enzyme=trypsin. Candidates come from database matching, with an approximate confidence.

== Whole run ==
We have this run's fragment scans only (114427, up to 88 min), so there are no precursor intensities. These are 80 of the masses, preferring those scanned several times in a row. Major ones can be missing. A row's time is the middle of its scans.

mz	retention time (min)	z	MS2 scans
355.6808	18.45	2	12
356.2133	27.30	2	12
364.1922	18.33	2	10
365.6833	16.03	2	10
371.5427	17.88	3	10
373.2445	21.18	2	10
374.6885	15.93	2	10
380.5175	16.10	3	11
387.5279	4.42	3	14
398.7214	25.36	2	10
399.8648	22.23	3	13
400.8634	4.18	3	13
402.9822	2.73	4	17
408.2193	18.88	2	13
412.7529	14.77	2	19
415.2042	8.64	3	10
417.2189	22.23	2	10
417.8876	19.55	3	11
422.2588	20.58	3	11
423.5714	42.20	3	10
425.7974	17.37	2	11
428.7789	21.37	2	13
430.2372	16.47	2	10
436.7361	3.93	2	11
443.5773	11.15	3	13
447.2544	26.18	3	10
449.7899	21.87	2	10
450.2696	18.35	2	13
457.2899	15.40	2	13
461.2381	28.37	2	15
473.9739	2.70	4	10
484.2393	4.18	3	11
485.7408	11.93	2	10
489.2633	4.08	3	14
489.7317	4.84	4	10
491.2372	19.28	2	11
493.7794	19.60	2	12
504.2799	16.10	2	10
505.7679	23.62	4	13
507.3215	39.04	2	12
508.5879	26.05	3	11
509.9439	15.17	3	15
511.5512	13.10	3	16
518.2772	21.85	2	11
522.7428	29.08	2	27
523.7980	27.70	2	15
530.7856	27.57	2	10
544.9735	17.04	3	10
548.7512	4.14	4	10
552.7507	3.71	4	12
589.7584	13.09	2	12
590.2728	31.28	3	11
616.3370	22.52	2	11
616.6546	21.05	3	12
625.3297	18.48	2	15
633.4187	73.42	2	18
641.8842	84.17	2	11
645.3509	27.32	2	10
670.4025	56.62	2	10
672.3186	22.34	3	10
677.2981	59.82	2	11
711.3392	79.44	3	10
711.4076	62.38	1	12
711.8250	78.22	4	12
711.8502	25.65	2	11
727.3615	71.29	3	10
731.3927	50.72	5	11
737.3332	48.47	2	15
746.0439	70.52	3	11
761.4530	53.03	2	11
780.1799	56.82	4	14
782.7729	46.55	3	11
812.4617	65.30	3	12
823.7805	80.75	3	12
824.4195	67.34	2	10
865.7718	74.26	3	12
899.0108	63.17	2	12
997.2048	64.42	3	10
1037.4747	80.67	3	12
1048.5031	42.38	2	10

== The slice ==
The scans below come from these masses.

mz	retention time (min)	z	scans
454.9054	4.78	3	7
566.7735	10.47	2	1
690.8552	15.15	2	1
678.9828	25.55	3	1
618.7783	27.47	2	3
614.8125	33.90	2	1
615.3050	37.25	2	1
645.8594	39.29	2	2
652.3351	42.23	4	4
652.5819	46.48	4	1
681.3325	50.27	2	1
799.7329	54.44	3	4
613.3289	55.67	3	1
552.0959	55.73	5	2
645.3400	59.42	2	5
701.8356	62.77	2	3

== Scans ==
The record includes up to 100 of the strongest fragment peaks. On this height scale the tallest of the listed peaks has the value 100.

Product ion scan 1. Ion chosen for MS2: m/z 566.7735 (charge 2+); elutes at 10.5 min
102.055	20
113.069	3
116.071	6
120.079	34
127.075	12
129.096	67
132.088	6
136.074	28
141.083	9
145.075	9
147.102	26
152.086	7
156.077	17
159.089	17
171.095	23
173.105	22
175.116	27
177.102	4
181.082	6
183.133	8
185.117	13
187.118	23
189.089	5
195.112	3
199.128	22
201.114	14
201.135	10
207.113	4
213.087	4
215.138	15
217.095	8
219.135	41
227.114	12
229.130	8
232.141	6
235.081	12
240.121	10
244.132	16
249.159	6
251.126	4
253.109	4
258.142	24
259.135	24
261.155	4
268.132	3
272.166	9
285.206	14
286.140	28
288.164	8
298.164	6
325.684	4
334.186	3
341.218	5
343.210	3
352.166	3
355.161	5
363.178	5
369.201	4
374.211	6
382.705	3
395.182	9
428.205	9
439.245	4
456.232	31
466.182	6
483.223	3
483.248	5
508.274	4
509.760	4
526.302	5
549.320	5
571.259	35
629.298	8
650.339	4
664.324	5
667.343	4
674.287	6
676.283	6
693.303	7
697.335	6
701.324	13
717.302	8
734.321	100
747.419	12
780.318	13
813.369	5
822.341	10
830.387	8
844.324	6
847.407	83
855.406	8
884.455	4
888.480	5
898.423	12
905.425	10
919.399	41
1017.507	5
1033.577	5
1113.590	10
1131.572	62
Peptide matches:
#1 DGILYDSHGR, 0.99
Peak labels: Y immonium at 136.074 | y(2) at 232.141 | a(3) at 258.142 | b(3)-H2O at 268.132 | b(3) at 286.140 | y(3) at 369.201 | y(4) at 456.232 | y(5) at 571.259 | y(6)-NH3 at 717.302 | y(6) at 734.321 | y(7)-NH3 at 830.387 | y(7) at 847.407 | y(9) at 1017.507

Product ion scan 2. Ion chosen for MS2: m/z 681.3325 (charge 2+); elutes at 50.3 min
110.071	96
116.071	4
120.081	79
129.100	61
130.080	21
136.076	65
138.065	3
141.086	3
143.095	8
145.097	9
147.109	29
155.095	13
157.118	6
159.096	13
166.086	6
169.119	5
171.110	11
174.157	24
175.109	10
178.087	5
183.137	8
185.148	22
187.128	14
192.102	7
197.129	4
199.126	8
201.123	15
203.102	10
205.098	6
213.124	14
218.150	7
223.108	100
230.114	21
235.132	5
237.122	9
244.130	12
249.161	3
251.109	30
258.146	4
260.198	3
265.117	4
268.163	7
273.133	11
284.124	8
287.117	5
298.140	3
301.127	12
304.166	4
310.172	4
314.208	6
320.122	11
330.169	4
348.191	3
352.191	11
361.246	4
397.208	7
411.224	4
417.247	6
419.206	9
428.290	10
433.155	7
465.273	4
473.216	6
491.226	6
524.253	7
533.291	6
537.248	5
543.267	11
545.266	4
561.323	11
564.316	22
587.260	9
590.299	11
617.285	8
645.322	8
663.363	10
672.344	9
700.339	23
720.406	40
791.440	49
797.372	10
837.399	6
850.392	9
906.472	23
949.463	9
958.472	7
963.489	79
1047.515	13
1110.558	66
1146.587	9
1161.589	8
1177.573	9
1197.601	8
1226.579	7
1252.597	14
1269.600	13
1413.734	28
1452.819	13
Peptide matches:
#1 SYFGDAGVFLER picked at isotope +1, 0.99
Peak labels: F immonium at 120.081 | Y immonium at 136.076 | a(2) at 223.108 | y(2) at 304.166 | int. FGD at 320.122 | y(6)-NH3++ at 352.191 | y(3) at 417.247 | y(4) at 564.316 | y(6) at 720.406 | y(7) at 791.440 | y(8) at 906.472 | y(9) at 963.489 | y(10) at 1110.558

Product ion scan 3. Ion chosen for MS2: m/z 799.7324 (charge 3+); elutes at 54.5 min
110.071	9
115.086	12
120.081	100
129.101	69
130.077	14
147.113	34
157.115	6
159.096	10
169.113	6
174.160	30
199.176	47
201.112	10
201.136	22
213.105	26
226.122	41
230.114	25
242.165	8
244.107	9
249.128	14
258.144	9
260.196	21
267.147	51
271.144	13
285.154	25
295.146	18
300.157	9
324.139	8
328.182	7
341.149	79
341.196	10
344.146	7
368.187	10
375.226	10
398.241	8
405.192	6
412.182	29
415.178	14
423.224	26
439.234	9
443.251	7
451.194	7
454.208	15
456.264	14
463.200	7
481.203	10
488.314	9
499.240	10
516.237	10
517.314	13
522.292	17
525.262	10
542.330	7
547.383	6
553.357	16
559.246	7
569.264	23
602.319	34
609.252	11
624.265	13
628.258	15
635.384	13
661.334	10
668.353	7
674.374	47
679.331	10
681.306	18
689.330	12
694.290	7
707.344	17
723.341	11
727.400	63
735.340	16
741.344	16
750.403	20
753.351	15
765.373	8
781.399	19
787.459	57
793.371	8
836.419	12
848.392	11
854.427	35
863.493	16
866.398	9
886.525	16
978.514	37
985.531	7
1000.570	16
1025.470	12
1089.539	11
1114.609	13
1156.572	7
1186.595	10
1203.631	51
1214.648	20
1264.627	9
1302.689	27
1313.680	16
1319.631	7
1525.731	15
Peptide matches:
#1 LITDPQDAPDQPQDLDIVFEK, 0.99
Peak labels: F immonium at 120.081 | y(1)-H2O at 129.101 | y(1) at 147.113 | y(2)-H2O at 258.144 | int. DPQ at 341.149 | int. DLD at 344.146 | int. PQDA at 412.182 | y(3) at 423.224 | b(4) at 443.251 | y(4) at 522.292 | y(10)++ at 602.319 | int. PQDAPD at 624.265 | y(5) at 635.384 | b(6) at 668.353 | y(6) at 750.403 | b(7)-H2O at 765.373 | b(8)-H2O at 836.419 | b(8) at 854.427 | y(7) at 863.493 | y(8) at 978.514 | y(9)-NH3 at 1089.539 | y(10)-NH3 at 1186.595 | y(10) at 1203.631 | y(11)-H2O at 1313.680

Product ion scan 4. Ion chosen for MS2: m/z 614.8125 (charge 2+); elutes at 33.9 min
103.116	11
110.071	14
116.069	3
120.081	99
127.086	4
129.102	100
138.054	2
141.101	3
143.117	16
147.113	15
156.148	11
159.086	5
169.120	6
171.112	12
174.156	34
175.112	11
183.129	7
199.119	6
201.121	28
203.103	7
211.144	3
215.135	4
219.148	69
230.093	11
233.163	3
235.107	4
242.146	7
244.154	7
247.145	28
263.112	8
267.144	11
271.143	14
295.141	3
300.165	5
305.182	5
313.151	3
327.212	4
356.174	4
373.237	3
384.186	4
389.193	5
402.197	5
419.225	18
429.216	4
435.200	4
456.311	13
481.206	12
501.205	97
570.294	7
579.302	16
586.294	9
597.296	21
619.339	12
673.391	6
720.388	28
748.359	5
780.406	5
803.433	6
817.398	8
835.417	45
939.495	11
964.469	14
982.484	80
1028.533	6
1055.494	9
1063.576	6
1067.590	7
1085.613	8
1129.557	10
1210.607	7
Peptide matches:
#1 VFFDTSINGTK, 0.99
Peak labels: F immonium at 120.081 | y(1)-H2O at 129.102 | y(1) at 147.113 | a(2) at 219.148 | b(2) at 247.145 | y(3) at 305.182 | y(4)-NH3 at 402.197 | y(4) at 419.225 | y(6) at 619.339 | y(7) at 720.388 | y(8)-H2O at 817.398 | y(8) at 835.417 | y(9)-H2O at 964.469 | y(9) at 982.484 | y(10) at 1129.557

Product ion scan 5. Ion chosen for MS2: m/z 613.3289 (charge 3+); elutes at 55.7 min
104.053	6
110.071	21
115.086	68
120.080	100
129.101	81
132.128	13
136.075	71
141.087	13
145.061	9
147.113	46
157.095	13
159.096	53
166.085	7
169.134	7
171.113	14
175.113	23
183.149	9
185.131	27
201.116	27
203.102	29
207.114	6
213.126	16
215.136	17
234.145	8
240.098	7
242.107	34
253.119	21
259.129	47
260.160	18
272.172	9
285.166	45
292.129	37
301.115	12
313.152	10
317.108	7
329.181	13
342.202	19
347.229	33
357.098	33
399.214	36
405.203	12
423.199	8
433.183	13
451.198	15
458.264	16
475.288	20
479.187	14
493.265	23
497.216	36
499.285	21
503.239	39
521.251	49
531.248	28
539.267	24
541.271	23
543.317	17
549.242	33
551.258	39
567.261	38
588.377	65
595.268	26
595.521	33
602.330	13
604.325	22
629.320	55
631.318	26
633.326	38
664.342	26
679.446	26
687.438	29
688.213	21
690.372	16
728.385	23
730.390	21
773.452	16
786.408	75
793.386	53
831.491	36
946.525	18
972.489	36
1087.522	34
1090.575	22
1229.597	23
Peptide matches:
#1 YQLDLIGSDGSVIQSIK picked at isotope +2, 0.99
Peak labels: y(1)-H2O at 129.101 | Y immonium at 136.075 | y(1) at 147.113 | b(2) at 292.129 | int. GSDG at 317.108 | int. IQS at 329.181 | int. LDL at 342.202 | y(3) at 347.229 | y(4)-NH3 at 458.264 | y(4) at 475.288 | y(5) at 588.377 | y(12)++ at 602.330 | b(5) at 633.326 | y(6) at 687.438 | b(7)-NH3 at 786.408 | y(8) at 831.491 | y(9) at 946.525 | y(11) at 1090.575

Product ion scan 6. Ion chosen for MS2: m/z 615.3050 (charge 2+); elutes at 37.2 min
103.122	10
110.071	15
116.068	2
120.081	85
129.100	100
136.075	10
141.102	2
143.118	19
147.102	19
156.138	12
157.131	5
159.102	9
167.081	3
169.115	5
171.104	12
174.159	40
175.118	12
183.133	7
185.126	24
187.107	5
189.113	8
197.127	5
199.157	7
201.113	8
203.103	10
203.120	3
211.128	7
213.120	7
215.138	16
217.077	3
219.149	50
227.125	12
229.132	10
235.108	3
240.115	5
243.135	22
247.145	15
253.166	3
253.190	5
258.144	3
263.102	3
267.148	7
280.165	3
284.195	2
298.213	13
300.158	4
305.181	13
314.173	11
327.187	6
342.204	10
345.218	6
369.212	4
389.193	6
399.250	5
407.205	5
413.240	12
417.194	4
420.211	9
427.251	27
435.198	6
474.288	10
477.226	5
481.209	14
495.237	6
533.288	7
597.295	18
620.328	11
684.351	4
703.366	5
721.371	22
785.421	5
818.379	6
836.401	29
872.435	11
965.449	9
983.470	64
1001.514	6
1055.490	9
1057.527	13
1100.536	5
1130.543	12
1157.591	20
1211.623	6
Compared with scan 4, the neutral mass is about 0.98 Da heavier. The peaks in common include scan 4's b(2) and y(3). Moved by the same mass: scan 4's y(4) to 420.211, y(6) to 620.328, y(7) to 721.371, y(8) to 836.401, y(9) to 983.470.
Peptide matches:
#1 VFFDTSIN[Deamidated]GTK, 0.99
Peak labels: F immonium at 120.081 | a(2) at 219.149 | b(2)-H2O at 229.132 | b(2) at 247.145 | y(5)-H2O++ at 258.144 | y(5)++ at 267.148 | y(3) at 305.181 | y(4) at 420.211 | y(5) at 533.288 | y(6) at 620.328 | y(7)-H2O at 703.366 | y(7) at 721.371 | y(8)-H2O at 818.379 | y(8) at 836.401 | y(9)-H2O at 965.449 | y(9) at 983.470 | y(10) at 1130.543

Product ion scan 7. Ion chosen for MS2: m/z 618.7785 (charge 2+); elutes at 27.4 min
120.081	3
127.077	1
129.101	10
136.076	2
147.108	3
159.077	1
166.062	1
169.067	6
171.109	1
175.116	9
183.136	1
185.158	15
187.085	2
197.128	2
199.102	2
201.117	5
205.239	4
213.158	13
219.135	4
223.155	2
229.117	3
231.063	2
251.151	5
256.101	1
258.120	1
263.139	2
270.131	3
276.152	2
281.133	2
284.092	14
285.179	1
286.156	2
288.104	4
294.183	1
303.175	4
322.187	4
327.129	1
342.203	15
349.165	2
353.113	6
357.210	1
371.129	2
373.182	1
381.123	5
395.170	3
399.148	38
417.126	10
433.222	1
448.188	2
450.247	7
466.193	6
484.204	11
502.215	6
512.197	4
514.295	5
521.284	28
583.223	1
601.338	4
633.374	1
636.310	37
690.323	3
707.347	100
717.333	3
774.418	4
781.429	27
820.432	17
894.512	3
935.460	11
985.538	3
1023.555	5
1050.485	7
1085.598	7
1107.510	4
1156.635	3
Peptide matches:
#1 EGDDIADAFQR, 0.99
Peak labels: F immonium at 120.081 | a(2) at 159.077 | y(1) at 175.116 | int. DI at 229.117 | int. DD at 231.063 | y(2) at 303.175 | b(4) at 417.126 | y(3)-NH3 at 433.222 | y(3) at 450.247 | b(5)-H2O at 512.197 | y(4) at 521.284 | y(5) at 636.310 | y(6)-NH3 at 690.323 | y(6) at 707.347 | y(7) at 820.432 | y(8) at 935.460 | y(9) at 1050.485 | y(10) at 1107.510

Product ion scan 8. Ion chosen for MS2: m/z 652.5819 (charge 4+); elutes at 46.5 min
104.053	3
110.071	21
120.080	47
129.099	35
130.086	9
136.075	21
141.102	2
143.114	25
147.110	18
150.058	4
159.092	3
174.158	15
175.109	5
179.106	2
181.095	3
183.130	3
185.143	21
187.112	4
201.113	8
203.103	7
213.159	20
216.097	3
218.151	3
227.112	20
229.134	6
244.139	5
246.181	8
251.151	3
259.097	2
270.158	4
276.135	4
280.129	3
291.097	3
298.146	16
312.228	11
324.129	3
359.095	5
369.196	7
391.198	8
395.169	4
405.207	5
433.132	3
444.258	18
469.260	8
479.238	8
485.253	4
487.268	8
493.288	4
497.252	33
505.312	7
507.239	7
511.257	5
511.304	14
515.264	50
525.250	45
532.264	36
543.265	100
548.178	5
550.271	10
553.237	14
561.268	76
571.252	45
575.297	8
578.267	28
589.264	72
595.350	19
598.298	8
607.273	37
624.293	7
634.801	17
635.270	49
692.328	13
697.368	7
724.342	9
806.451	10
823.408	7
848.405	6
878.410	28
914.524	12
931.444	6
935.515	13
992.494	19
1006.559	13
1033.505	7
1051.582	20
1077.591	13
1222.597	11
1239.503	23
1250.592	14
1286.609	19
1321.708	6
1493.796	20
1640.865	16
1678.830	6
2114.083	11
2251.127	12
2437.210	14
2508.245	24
Peptide matches:
#1 VAN[Deamidated]AHGVDTTFTNNLHEELPSLVK, 0.40
#2 VANAHGVDTTFTNN[Deamidated]LHEELPSLVK, 0.05
#3 VANAHGVDTTFTN[Deamidated]NLHEELPSLVK, 0.05
#4 something unlisted, 0.50
Peak labels under the best match: H immonium at 110.071 | F immonium at 120.080 | y(1)-NH3 at 130.086 | y(2) at 246.181 | b(6)++ at 276.135 | b(9)-H2O at 848.405 | y(8) at 914.524 | y(9) at 1051.582 | b(23)-NH3++ at 1222.597 | y(13) at 1493.796 | y(14) at 1640.865 | y(19) at 2114.083 | y(20) at 2251.127 | y(22) at 2437.210 | y(23) at 2508.245

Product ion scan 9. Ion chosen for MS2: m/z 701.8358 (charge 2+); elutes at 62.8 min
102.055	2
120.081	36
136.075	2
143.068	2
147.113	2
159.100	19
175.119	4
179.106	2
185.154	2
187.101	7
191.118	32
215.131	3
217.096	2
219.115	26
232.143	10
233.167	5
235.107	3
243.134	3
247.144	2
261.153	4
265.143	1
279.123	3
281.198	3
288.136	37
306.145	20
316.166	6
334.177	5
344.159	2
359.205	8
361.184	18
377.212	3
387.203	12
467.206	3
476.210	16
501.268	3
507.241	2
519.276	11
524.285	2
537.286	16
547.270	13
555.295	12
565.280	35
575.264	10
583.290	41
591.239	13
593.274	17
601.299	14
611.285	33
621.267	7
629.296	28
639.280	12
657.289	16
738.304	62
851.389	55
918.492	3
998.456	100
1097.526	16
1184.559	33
Peptide matches:
#1 AFSVFIFDDEGR, 0.99
Peak labels: E immonium at 102.055 | F immonium at 120.081 | y(1) at 175.119 | a(2) at 191.118 | int. FS-H2O at 217.096 | b(2) at 219.115 | y(2) at 232.143 | int. FS at 235.107 | int. VF at 247.144 | b(3)-H2O at 288.136 | b(3) at 306.145 | int. FSV-H2O at 316.166 | int. FSV at 334.177 | y(3)-NH3 at 344.159 | y(3) at 361.184 | b(4)-H2O at 387.203 | y(4) at 476.210 | y(5) at 591.239 | y(6) at 738.304 | y(7) at 851.389 | y(8) at 998.456 | y(9) at 1097.526 | y(10) at 1184.559

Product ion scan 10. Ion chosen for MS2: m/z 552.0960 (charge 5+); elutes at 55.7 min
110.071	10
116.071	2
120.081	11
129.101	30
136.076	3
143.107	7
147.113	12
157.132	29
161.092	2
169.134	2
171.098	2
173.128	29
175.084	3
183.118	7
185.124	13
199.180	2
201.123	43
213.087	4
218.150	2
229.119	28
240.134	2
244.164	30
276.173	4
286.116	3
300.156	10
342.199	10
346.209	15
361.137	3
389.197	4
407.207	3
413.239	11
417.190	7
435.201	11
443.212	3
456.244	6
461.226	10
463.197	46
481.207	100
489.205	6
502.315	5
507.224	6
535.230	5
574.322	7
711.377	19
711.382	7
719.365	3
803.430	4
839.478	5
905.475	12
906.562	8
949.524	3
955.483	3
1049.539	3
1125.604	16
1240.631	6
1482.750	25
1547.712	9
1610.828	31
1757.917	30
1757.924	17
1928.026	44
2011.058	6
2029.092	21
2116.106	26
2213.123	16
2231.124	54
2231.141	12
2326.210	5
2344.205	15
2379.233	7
Peptide matches:
#1 IDIAIDSTGIFKELDSAQKHIDAGAK, 0.99
Peak labels: H immonium at 110.071 | F immonium at 120.081 | y(1)-H2O at 129.101 | y(1) at 147.113 | a(2) at 201.123 | y(2) at 218.150 | b(2) at 229.119 | int. FK at 276.173 | int. DIA at 300.156 | b(3) at 342.199 | y(4) at 346.209 | int. DSTG at 361.137 | b(4) at 413.239 | y(6) at 574.322 | y(7) at 711.377 | y(8) at 839.478 | y(9)-H2O at 949.524 | y(20)-H2O++ at 1049.539 | y(11) at 1125.604 | y(12) at 1240.631 | y(14) at 1482.750 | y(15) at 1610.828 | y(16) at 1757.917 | y(18) at 1928.026 | y(19)-H2O at 2011.058 | y(19) at 2029.092 | y(20) at 2116.106 | y(21)-H2O at 2213.123 | y(21) at 2231.124 | y(22)-H2O at 2326.210 | y(22) at 2344.205

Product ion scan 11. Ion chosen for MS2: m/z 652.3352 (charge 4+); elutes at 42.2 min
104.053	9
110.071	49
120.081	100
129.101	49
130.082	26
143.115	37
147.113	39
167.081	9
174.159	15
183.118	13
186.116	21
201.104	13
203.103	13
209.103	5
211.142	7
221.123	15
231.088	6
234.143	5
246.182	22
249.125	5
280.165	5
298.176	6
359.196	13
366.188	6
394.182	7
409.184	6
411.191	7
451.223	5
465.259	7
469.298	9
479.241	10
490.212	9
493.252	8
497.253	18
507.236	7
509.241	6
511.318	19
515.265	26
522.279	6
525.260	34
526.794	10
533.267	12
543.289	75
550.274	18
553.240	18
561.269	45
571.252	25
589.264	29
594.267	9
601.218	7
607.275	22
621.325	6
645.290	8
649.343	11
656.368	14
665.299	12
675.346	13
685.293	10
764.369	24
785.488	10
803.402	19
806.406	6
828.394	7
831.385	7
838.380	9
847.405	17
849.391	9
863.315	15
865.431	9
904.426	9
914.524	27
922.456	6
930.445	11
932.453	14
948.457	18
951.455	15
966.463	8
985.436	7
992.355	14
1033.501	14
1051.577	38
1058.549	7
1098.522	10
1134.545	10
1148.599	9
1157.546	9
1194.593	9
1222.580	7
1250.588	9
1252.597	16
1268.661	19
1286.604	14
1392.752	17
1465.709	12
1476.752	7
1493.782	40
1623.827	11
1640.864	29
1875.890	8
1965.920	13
Peptide matches:
#1 VANAHGVDTTFTNNLHEELPSLVK, 0.99
Peak labels: H immonium at 110.071 | F immonium at 120.081 | y(1)-H2O at 129.101 | y(1) at 147.113 | y(2) at 246.182 | int. LPS-H2O at 280.165 | int. LPS at 298.176 | int. ANAH at 394.182 | int. HGVD at 409.184 | int. TTFT at 451.223 | a(5) at 465.259 | b(5) at 493.252 | a(6) at 522.279 | b(6) at 550.274 | b(7) at 649.343 | b(8) at 764.369 | y(7) at 785.488 | b(9)-H2O at 847.405 | y(8) at 914.524 | b(10)-H2O at 948.457 | b(10) at 966.463 | y(9) at 1051.577 | y(12) at 1392.752 | y(13)-NH3 at 1476.752 | y(13) at 1493.782 | y(14)-NH3 at 1623.827 | y(14) at 1640.864
Further peaks fit a co-eluting peptide: MPFNPSFTTEADFHVSK (3+), giving y(2) at 234.143 | b(4) at 490.212 | y(7) at 803.402 | y(8) at 932.453 | y(9) at 1033.501 | y(10) at 1134.545

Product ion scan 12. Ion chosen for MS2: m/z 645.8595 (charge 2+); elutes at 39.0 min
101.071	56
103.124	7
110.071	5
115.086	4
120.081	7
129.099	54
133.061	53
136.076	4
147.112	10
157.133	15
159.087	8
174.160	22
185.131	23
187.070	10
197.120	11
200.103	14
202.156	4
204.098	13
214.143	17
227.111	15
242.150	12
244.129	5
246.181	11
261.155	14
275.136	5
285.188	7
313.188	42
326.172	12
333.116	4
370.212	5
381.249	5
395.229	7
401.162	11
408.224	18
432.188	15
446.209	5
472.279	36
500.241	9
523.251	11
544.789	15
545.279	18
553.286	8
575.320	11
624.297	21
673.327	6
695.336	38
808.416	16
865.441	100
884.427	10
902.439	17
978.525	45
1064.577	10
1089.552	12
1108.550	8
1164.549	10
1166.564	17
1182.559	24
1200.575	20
Peptide matches:
#1 LAQLGLATDFNK, 0.99
Peak labels: Q immonium at 101.071 | F immonium at 120.081 | y(1) at 147.112 | a(2) at 157.133 | b(2) at 185.131 | int. AQ at 200.103 | int. QL at 242.150 | y(2)-NH3 at 244.129 | y(2) at 261.155 | a(3) at 285.188 | b(3) at 313.188 | int. AQLG at 370.212 | y(3) at 408.224 | y(4) at 523.251 | y(10)-H2O++ at 544.789 | y(10)-NH3++ at 545.279 | y(5) at 624.297 | y(6) at 695.336 | y(7) at 808.416 | y(8) at 865.441 | y(9) at 978.525 | y(10)-NH3 at 1089.552

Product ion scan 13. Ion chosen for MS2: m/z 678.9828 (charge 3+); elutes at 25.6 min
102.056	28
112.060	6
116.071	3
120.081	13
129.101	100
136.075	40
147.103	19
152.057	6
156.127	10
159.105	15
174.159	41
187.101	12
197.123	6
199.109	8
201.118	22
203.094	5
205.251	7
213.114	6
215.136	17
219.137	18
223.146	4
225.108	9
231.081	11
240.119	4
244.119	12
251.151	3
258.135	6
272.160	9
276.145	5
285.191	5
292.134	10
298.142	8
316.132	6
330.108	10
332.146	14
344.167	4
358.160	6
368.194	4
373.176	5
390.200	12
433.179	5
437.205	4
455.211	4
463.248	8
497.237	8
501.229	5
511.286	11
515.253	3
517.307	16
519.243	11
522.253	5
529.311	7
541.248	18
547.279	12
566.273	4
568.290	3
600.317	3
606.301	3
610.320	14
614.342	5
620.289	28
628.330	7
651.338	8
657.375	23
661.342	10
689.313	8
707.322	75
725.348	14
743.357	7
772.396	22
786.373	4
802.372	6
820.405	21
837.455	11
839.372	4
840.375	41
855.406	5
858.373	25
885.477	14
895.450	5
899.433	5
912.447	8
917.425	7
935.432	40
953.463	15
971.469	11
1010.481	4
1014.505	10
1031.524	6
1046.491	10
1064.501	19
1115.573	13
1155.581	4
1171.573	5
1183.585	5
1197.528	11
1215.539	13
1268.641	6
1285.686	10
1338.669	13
Peptide matches:
#1 EAGKEIDDLEDLSTENEK, 0.99
Peak labels: a(1) at 102.056 | y(1)-H2O at 129.101 | int. EID at 358.160 | b(4)-H2O at 368.194 | y(3)-NH3 at 373.176 | y(3) at 390.200 | b(5)-H2O at 497.237 | y(4)-H2O at 501.229 | y(4) at 519.243 | b(6)-H2O at 610.320 | y(5) at 620.289 | b(6) at 628.330 | y(6)-H2O at 689.313 | y(6) at 707.322 | b(7)-H2O at 725.348 | b(7) at 743.357 | y(7) at 820.405 | b(8)-H2O at 840.375 | y(8)-H2O at 917.425 | y(8) at 935.432 | b(9) at 971.469 | b(11)-H2O at 1197.528 | b(11) at 1215.539

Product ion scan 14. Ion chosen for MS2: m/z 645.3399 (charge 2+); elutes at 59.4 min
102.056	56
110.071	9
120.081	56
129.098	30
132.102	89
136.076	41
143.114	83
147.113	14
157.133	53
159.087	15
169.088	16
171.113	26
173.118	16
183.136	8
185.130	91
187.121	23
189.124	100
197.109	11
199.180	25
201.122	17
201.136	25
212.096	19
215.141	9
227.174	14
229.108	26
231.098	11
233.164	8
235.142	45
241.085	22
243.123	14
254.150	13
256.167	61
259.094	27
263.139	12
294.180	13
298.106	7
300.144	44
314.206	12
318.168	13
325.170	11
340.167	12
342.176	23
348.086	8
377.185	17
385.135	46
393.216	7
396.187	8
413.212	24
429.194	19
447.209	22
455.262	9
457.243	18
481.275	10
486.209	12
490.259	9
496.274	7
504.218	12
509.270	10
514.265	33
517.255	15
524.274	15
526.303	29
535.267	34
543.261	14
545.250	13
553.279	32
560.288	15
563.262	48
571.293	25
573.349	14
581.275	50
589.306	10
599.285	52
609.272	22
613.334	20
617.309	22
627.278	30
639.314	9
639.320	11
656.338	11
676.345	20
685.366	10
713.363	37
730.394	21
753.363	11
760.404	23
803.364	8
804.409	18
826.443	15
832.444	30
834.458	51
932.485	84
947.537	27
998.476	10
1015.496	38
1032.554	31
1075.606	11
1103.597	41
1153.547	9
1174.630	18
Peptide matches:
#1 IINNAFGIEEGL, 0.99
Peak labels: E immonium at 102.056 | F immonium at 120.081 | y(1) at 132.102 | y(2)-H2O at 171.113 | y(2) at 189.124 | a(2) at 199.180 | b(2) at 227.174 | y(3) at 318.168 | int. INN at 342.176 | int. INNA at 413.212 | y(4)-H2O at 429.194 | y(4) at 447.209 | b(4) at 455.262 | b(5)-NH3 at 509.270 | b(5) at 526.303 | y(5) at 560.288 | y(6) at 617.309 | b(6)-NH3 at 656.338 | b(7)-NH3 at 713.363 | b(7) at 730.394 | b(8)-NH3 at 826.443

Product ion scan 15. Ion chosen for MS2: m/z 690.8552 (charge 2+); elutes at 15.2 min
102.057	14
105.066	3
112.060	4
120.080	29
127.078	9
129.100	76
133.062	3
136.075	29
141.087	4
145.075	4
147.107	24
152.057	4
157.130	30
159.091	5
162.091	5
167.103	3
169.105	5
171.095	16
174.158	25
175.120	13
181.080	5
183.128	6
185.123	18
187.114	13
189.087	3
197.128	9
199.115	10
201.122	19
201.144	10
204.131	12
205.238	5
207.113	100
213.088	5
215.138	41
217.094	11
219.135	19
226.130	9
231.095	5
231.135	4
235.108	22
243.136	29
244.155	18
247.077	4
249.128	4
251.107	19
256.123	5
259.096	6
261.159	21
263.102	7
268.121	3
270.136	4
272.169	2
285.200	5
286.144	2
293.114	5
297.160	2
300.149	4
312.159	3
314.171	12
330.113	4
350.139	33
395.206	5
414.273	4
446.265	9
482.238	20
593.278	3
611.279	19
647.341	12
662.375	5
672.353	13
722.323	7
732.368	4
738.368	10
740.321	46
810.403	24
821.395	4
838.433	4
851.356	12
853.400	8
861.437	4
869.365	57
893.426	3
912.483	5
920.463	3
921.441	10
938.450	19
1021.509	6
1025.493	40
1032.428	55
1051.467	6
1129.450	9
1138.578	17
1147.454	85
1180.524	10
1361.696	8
Peptide matches:
#1 ELLSQYNSTTPK, 0.98
Peak labels: a(1) at 102.057 | Y immonium at 136.075 | a(2) at 215.138 | b(2) at 243.136 | y(4) at 446.265 | y(6) at 647.341 | y(7) at 810.403 | y(8)-H2O at 920.463 | y(8)-NH3 at 921.441 | y(8) at 938.450 | y(9) at 1025.493 | y(10) at 1138.578

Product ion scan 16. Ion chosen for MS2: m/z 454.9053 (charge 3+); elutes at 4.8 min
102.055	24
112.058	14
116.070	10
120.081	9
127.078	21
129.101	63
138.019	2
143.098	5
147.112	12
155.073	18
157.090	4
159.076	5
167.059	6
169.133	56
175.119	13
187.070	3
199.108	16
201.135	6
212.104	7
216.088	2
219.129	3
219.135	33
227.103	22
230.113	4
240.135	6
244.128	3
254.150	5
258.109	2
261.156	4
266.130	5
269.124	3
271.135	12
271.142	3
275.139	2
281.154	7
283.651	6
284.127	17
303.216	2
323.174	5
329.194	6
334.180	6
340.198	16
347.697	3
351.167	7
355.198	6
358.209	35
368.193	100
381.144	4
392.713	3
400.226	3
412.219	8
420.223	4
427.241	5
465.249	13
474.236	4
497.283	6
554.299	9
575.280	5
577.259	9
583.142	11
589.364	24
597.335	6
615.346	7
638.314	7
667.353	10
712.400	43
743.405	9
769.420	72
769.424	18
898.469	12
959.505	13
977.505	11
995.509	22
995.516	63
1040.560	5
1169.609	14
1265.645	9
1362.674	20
Peptide matches:
#1 PVGNPEGPEKPNK, 0.99
Peak labels: E immonium at 102.055 | y(1)-H2O at 129.101 | y(1) at 147.112 | int. EG-CO at 159.076 | a(2) at 169.133 | int. EG at 187.070 | int. PE-CO at 199.108 | int. NP at 212.104 | int. PE at 227.103 | y(2)-NH3 at 244.128 | b(3) at 254.150 | y(2) at 261.156 | int. GNP at 269.124 | int. VGN at 271.142 | y(3)-H2O at 340.198 | y(6)-H2O++ at 347.697 | b(4)-NH3 at 351.167 | int. PEK at 355.198 | y(3) at 358.209 | b(4) at 368.193 | int. GPEK at 412.219 | b(5) at 465.249 | y(11)-NH3++ at 575.280 | b(6)-NH3 at 577.259 | y(5)-H2O at 597.335 | y(5) at 615.346 | int. PEGPEK at 638.314 | y(6) at 712.400 | y(7) at 769.420 | y(8) at 898.469 | y(9)-H2O at 977.505 | y(9) at 995.516 | y(12) at 1265.645

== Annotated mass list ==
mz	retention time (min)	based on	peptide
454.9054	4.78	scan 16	PVGNPEGPEKPNK
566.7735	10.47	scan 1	DGILYDSHGR
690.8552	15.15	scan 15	ELLSQYNSTTPK
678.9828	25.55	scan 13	EAGKEIDDLEDLSTENEK
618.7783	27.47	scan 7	EGDDIADAFQR
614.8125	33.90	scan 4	VFFDTSINGTK
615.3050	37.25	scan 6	VFFDTSIN[Deamidated]GTK
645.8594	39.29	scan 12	LAQLGLATDFNK
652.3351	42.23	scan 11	VANAHGVDTTFTNNLHEELPSLVK
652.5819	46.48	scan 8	VAN[Deamidated]AHGVDTTFTNNLHEELPSLVK (only a guess)
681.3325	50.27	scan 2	SYFGDAGVFLER picked at isotope +1
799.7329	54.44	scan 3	LITDPQDAPDQPQDLDIVFEK
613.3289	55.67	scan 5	YQLDLIGSDGSVIQSIK picked at isotope +2
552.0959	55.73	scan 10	IDIAIDSTGIFKELDSAQKHIDAGAK
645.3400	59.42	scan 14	IINNAFGIEEGL
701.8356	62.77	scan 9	AFSVFIFDDEGR